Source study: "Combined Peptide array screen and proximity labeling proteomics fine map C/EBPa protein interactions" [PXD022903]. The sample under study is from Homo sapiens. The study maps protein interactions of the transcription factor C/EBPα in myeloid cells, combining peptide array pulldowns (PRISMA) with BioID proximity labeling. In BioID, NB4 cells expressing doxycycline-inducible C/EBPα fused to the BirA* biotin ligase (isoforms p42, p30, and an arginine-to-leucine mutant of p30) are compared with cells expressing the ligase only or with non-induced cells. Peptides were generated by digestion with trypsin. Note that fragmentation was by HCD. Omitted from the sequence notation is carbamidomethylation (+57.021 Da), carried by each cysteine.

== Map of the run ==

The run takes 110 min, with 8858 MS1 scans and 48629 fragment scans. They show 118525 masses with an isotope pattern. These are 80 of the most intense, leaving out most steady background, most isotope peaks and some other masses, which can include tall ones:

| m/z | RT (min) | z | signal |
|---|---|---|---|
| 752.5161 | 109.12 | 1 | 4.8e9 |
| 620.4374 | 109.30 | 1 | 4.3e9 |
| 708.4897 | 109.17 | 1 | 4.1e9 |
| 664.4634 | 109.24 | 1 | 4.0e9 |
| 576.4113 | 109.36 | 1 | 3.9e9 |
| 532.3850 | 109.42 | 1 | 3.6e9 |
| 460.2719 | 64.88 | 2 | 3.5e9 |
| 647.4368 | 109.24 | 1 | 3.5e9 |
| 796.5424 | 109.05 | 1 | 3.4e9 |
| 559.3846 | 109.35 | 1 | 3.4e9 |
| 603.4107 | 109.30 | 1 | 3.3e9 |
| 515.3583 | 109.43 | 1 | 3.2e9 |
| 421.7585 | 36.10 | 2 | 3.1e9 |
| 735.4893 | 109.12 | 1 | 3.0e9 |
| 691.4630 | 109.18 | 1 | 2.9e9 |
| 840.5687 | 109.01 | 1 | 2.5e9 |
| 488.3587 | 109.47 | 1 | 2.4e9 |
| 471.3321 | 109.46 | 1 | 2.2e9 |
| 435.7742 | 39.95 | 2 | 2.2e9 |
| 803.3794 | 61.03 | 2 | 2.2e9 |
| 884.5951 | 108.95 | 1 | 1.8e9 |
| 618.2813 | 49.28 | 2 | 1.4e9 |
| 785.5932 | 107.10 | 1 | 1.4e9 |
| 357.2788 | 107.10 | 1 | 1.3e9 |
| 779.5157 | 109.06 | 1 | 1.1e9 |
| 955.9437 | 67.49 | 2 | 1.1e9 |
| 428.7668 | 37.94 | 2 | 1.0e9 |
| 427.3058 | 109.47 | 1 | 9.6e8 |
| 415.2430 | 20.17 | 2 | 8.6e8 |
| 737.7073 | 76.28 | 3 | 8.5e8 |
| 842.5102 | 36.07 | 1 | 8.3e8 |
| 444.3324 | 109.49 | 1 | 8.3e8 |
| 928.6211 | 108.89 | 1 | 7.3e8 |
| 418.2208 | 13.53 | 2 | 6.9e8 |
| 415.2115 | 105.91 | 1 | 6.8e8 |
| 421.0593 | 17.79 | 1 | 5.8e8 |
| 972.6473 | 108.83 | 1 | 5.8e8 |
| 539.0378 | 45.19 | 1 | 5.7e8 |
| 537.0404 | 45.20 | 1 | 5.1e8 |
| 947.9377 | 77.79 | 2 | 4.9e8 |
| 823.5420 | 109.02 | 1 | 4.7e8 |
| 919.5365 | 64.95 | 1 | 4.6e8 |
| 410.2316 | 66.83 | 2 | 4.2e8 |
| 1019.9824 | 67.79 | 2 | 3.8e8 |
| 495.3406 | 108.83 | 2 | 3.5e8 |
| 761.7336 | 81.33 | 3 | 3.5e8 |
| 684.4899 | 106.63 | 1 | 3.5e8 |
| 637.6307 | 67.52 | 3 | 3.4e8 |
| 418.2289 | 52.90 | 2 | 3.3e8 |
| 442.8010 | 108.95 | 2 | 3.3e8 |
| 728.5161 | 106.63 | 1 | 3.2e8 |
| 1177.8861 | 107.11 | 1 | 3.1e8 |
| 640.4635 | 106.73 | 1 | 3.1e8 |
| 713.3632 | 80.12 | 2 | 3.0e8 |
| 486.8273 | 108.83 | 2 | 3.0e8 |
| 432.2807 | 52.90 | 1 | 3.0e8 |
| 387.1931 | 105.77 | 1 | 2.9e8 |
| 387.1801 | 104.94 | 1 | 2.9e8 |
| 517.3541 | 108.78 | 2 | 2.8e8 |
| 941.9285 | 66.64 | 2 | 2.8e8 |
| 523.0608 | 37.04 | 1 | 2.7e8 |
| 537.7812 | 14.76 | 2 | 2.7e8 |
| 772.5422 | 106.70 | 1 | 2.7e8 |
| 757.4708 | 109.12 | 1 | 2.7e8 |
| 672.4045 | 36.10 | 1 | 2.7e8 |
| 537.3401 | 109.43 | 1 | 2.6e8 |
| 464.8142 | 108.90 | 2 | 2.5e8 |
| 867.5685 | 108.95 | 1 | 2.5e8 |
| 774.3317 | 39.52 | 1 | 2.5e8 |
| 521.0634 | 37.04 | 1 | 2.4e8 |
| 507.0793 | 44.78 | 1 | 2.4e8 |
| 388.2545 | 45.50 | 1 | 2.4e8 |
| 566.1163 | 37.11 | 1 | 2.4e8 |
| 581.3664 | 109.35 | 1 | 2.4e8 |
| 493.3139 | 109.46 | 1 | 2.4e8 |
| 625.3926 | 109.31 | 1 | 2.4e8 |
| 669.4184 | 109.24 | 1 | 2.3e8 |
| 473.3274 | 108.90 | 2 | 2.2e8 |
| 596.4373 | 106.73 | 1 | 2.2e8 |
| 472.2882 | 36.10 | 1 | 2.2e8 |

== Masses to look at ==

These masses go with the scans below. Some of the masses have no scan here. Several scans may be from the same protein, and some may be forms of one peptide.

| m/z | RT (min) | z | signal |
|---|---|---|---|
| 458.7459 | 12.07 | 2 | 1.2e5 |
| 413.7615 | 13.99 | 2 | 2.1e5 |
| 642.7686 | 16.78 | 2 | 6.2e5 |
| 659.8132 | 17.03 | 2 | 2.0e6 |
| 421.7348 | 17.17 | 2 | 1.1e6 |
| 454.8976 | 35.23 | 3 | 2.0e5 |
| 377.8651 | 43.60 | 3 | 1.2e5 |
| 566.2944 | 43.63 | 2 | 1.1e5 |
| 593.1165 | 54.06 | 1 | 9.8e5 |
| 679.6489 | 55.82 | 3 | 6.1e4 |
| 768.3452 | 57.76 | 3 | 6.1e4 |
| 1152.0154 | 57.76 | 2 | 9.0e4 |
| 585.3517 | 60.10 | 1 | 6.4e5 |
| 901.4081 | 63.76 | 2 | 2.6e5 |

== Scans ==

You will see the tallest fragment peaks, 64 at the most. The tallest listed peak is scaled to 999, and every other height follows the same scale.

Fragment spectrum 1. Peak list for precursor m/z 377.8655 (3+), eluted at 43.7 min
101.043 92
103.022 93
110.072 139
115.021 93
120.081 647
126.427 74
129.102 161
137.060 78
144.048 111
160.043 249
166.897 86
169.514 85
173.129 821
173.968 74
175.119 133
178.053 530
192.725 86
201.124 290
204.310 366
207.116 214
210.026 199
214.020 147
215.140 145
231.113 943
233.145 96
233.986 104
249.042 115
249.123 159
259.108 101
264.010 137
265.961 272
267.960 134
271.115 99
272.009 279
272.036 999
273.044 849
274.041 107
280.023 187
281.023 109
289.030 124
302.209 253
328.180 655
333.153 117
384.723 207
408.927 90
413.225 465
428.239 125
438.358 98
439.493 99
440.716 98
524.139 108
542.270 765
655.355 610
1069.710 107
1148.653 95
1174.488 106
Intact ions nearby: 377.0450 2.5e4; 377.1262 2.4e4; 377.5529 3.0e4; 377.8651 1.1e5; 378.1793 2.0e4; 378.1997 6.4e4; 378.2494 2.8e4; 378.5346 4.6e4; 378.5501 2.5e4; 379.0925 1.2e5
Top hit: EFSIIEHTR - secure, 99%
Protein: Outer kinetochore KNL1 complex subunit KNL1 (KNL1, Q8NG31)
Peak labels: 175.119 y1; 413.225 y3; 207.116 y3++; 542.270 y4; 655.355 y5; 328.180 y5++; 384.723 y6++; 428.239 y7++; 259.108 b2-H2O; 249.123 a2; 110.072 imm. H; 120.081 imm. F

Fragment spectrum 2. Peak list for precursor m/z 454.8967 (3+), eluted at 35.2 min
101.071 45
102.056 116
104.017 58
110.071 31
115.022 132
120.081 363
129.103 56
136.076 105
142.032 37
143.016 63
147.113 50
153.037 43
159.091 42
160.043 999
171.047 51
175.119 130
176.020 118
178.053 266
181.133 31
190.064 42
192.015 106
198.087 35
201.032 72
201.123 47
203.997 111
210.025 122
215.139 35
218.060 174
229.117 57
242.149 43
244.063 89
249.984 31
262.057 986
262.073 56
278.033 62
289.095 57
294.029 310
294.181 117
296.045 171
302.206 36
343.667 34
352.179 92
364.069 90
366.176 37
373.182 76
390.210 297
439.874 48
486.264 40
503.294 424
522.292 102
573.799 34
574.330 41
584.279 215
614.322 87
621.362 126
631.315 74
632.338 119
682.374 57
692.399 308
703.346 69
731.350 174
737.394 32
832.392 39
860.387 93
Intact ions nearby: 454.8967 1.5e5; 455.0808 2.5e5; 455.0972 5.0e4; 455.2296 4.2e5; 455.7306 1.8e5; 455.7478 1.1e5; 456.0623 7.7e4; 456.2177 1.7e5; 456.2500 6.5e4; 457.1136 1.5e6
Top hit: TDRPNFELSQR - secure, 99%
Protein: Outer kinetochore KNL1 complex subunit KNL1 (KNL1, Q8NG31)
Peak labels: 175.119 y1; 390.210 y3; 503.294 y4; 632.338 y5; 573.799 y9++; 631.315 y10++; 373.182 b3; 584.279 b5; 731.350 b6; 366.176 b6++; 860.387 b7; 486.264 y4-NH3; 614.322 y5-H2O; 832.392 a7; 101.071 imm. Q; 102.056 imm. E; 120.081 imm. F
Probable co-eluting peptide: GCAVVEFK/2 at m/z 455.23, with 147.113 y1; 218.060 b2; 289.095 b3; 294.181 y2; 522.292 y4; 621.362 y5; 692.399 y6

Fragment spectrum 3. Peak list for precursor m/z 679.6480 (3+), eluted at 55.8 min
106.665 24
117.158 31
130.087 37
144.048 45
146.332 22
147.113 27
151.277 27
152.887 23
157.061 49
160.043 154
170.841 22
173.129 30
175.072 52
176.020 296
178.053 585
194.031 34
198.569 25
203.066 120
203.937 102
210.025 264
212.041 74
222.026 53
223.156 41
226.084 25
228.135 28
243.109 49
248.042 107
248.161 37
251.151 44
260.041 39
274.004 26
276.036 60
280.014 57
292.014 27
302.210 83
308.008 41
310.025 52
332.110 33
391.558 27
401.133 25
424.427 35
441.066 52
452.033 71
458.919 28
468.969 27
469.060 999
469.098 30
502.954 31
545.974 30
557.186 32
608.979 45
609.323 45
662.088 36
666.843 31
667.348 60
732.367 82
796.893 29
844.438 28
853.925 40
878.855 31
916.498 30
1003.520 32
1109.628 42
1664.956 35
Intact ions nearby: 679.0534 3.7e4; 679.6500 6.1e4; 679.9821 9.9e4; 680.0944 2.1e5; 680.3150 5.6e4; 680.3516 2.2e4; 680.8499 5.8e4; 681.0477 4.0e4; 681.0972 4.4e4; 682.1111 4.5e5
Top hit: SDENQMDLTSSHTVMITK - probable, 90%
Protein: Outer kinetochore KNL1 complex subunit KNL1 (KNL1, Q8NG31)
Peak labels: 147.113 y1; 248.161 y2; 916.498 y8; 1003.520 y9; 609.323 y11++; 666.843 y12++; 732.367 y13++; 203.066 b2; 332.110 b3; 130.087 y1-NH3; 557.186 b5-NH3; 175.072 a2

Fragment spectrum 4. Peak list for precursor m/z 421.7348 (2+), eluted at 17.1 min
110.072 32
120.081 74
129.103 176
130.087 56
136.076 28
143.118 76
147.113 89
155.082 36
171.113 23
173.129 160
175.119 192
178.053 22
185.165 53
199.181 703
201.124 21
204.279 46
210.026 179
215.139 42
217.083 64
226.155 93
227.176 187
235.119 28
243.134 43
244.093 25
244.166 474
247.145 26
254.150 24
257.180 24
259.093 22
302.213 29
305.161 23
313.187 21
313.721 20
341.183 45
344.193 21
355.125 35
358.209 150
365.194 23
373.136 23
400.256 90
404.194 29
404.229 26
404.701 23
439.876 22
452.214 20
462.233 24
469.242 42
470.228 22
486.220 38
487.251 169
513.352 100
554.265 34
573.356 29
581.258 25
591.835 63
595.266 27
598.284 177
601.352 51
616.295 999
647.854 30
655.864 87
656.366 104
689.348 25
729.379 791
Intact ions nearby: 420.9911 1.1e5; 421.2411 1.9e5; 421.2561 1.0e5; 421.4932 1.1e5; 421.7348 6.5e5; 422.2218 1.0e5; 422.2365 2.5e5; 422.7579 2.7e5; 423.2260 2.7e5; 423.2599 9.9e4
Top hit: ILEENPK - secure, 99%
Protein: Outer kinetochore KNL1 complex subunit KNL1 (KNL1, Q8NG31)
Peak labels: 147.113 y1; 244.166 y2; 358.209 y3; 487.251 y4; 616.295 y5; 729.379 y6; 365.194 y6++; 227.176 b2; 129.103 y1-H2O; 130.087 y1-NH3; 226.155 y2-H2O; 341.183 y3-NH3; 469.242 y4-H2O; 470.228 y4-NH3; 598.284 y5-H2O; 199.181 a2; 215.139 int. LE-CO; 243.134 int. LE; 244.093 int. EN; 259.093 int. EE; 355.125 int. EEN-H2O; 373.136 int. EEN; 486.220 int. LEEN

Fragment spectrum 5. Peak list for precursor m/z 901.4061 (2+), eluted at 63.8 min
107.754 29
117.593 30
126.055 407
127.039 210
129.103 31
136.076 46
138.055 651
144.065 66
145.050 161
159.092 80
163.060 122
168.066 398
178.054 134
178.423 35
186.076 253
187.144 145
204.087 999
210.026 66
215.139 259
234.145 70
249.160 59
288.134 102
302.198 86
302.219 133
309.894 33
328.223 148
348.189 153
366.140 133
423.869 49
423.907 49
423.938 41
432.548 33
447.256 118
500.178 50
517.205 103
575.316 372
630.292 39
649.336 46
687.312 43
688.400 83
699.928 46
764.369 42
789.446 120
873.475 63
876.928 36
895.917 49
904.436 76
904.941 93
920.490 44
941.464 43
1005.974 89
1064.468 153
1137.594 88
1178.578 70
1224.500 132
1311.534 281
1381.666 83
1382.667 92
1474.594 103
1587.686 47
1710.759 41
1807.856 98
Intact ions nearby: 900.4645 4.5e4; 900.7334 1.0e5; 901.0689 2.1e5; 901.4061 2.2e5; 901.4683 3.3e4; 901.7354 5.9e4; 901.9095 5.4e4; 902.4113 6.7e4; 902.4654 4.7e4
Top hit: TILYSCGQDDMEITR - secure, 99%
Protein: Outer kinetochore KNL1 complex subunit KNL1 (KNL1, Q8NG31)
Peak labels: 649.336 y5; 764.369 y6; 1064.468 y9; 1224.500 y10; 1311.534 y11; 1474.594 y12; 1587.686 y13; 215.139 b2; 328.223 b3; 187.144 a2; 136.076 imm. Y

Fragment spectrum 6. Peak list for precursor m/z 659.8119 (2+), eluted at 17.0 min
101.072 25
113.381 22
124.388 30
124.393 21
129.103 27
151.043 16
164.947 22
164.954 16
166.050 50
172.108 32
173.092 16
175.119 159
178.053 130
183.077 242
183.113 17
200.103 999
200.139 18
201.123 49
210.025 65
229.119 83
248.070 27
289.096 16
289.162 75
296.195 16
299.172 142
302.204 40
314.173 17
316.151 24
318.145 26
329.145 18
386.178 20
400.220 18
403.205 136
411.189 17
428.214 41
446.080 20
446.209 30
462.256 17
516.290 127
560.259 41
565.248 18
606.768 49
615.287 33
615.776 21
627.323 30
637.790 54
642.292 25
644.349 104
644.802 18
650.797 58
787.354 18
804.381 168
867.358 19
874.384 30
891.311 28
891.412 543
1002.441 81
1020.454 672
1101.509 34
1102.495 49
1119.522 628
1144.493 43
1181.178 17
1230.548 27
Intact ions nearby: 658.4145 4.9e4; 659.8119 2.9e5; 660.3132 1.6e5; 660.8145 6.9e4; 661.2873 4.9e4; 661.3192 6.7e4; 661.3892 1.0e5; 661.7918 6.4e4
Top hit: AQVESCQLNNR - secure, 99%
Protein: Outer kinetochore KNL1 complex subunit KNL1 (KNL1, Q8NG31)
Peak labels: 175.119 y1; 289.162 y2; 403.205 y3; 516.290 y4; 644.349 y5; 804.381 y6; 891.412 y7; 446.209 y7++; 1020.454 y8; 1119.522 y9; 560.259 y9++; 200.103 b2; 299.172 b3; 428.214 b4; 386.178 y3-NH3; 627.323 y5-NH3; 787.354 y6-NH3; 874.384 y7-NH3; 1002.441 y8-H2O; 1101.509 y9-H2O; 1102.495 y9-NH3; 1230.548 y10-NH3; 615.287 y10-H2O++; 615.776 y10-NH3++; 183.077 b2-NH3; 411.189 b4-NH3; 172.108 a2; 400.220 a4; 201.123 int. VE-CO; 229.119 int. VE; 248.070 int. SC; 289.096 int. CQ; 316.151 int. VES; 101.072 imm. Q

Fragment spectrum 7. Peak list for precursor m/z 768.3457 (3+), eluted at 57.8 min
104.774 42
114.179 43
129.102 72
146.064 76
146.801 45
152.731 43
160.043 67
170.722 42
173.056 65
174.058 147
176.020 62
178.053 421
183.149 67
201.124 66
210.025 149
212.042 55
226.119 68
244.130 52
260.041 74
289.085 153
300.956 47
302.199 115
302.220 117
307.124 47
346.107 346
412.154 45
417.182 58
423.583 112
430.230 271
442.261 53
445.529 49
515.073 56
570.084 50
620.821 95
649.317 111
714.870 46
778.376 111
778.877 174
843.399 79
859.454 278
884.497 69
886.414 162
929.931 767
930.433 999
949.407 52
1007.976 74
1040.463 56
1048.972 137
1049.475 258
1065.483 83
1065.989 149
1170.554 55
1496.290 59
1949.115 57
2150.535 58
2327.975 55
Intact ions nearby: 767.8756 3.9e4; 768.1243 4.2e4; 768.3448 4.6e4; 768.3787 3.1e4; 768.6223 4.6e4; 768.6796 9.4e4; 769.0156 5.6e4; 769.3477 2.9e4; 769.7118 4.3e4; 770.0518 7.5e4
Top hit: (+42.01)-MDGVSSEANEENDNIERPVR - probable, 90%
Protein: Outer kinetochore KNL1 complex subunit KNL1 (KNL1, Q8NG31)
Peak labels: 442.261 y7++; 778.376 y13++; 886.414 y15++; 929.931 y16++; 1007.976 y18++; 1065.483 y19++; 174.058 b1; 289.085 b2; 346.107 b3; 146.064 a1; 226.119 int. GVS-H2O; 244.130 int. GVS; 778.877 y13++ isotope; 930.433 y16++ isotope; 1065.989 y19++ isotope

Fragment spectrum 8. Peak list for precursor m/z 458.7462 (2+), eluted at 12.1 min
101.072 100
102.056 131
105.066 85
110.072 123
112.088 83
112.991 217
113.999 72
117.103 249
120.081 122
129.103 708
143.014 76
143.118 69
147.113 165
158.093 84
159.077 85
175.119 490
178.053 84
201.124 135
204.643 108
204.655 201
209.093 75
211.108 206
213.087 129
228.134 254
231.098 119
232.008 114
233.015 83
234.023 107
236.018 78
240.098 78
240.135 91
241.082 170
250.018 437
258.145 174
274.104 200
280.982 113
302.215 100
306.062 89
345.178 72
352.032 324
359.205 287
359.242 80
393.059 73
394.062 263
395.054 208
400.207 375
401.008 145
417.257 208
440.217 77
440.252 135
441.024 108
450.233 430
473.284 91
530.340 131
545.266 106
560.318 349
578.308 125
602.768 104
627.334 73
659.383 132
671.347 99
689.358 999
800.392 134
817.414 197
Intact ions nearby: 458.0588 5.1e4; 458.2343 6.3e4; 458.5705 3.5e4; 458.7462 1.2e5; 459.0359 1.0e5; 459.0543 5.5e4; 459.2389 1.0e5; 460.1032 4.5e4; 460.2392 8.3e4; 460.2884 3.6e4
Top hit: VQESNALR - secure, 99%
Protein: Outer kinetochore KNL1 complex subunit KNL1 (KNL1, Q8NG31)
Peak labels: 175.119 y1; 359.242 y3; 473.284 y4; 560.318 y5; 689.358 y6; 345.178 y6++; 817.414 y7; 228.134 b2; 158.093 y1-NH3; 671.347 y6-H2O; 800.392 y7-NH3; 400.207 y7-H2O++; 211.108 b2-NH3; 450.233 p-NH3++; 101.072 imm. Q; 102.056 imm. E; 112.088 imm. R-NH3

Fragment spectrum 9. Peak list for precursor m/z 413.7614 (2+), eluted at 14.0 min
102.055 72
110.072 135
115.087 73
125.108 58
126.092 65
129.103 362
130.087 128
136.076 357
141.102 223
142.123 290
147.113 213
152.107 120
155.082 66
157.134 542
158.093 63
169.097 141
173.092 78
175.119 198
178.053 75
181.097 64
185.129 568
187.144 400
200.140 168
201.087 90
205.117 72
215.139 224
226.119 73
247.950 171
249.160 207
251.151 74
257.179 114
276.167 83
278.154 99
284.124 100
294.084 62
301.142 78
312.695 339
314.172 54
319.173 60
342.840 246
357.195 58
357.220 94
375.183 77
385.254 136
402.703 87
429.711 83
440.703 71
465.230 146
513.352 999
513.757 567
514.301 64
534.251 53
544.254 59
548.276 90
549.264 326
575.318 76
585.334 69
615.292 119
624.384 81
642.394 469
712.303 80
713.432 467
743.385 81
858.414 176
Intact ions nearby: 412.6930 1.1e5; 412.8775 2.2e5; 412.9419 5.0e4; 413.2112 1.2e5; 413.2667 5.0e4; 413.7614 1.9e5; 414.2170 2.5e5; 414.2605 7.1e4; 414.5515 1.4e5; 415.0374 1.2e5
Top hit: LAEPLRK - probable, 95%
Protein: Outer kinetochore KNL1 complex subunit KNL1 (KNL1, Q8NG31)
Peak labels: 147.113 y1; 513.352 y4; 257.179 y4++; 642.394 y5; 713.432 y6; 357.220 y6++; 185.129 b2; 314.172 b3; 129.103 y1-H2O; 130.087 y1-NH3; 624.384 y5-H2O; 312.695 y5-H2O++; 157.134 a2; 102.055 imm. E
Probable co-eluting peptide: LTPADKAEHMK/3 at m/z 414.22, with 215.139 b2; 278.154 y2; 544.254 y4; 615.292 y5; 743.385 y6; 858.414 y7

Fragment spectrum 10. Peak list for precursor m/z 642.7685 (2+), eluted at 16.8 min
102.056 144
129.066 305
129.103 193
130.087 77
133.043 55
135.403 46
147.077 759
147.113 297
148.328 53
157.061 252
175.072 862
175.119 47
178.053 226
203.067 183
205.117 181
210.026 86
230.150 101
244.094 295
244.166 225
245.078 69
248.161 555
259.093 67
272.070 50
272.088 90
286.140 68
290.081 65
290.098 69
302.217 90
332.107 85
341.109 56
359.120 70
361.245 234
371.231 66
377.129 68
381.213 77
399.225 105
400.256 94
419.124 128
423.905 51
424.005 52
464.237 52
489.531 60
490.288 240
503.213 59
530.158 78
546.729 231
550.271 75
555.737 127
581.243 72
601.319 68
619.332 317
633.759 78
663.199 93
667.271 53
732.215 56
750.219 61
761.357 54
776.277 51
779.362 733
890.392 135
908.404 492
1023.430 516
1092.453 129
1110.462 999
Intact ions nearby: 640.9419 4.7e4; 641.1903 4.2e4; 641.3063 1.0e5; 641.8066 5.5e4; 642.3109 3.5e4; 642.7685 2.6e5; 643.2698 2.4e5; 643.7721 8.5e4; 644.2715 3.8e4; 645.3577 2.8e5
Top hit: SSSDECEEITK - secure, 99%
Protein: Outer kinetochore KNL1 complex subunit KNL1 (KNL1, Q8NG31)
Peak labels: 147.113 y1; 248.161 y2; 361.245 y3; 490.288 y4; 619.332 y5; 779.362 y6; 908.404 y7; 1023.430 y8; 1110.462 y9; 555.737 y9++; 175.072 b2; 377.129 b4; 129.103 y1-H2O; 130.087 y1-NH3; 230.150 y2-H2O; 601.319 y5-H2O; 761.357 y6-H2O; 890.392 y7-H2O; 503.213 y8-H2O++; 1092.453 y9-H2O; 546.729 y9-H2O++; 157.061 b2-H2O; 244.094 b3-H2O; 359.120 b4-H2O; 147.077 a2; 633.759 p-H2O++; 203.067 int. SD; 245.078 int. DE; 259.093 int. EE; 272.070 int. EC-H2O; 272.088 int. SSD-H2O; 290.081 int. EC; 290.098 int. SSD; 332.107 int. SDE; 419.124 int. ECE; 102.056 imm. E; 133.043 imm. C(cam)

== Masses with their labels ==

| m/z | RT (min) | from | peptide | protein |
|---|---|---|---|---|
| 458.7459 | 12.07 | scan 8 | VQESNALR | KNL1 |
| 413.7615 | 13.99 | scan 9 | LAEPLRK | KNL1 |
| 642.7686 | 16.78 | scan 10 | SSSDECEEITK | KNL1 |
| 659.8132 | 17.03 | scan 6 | AQVESCQLNNR | KNL1 |
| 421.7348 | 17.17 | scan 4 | ILEENPK | KNL1 |
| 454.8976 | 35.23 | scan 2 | TDRPNFELSQR | KNL1 |
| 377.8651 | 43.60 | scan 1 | EFSIIEHTR | KNL1 |
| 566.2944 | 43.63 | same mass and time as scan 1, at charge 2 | EFSIIEHTR | KNL1 |
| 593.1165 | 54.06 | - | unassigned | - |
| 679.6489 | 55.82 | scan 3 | SDENQMDLTSSHTVMITK | KNL1 |
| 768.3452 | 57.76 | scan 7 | (+42.01)-MDGVSSEANEENDNIERPVR | KNL1 |
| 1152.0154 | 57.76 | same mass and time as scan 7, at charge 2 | (+42.01)-MDGVSSEANEENDNIERPVR | KNL1 |
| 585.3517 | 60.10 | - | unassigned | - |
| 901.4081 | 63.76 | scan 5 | TILYSCGQDDMEITR | KNL1 |

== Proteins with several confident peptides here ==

- Scans 1, 2, 3, 4, 5, 6, 7, 8, 9 and 10: 10 peptides of Outer kinetochore KNL1 complex subunit KNL1 (KNL1, Q8NG31). These scans cover residues 1-20, 44-51, 151-159, 172-189, 633-643, 758-764, 996-1006, 1142-1156, 1208-1214 and 1296-1306 of its 2342 residues.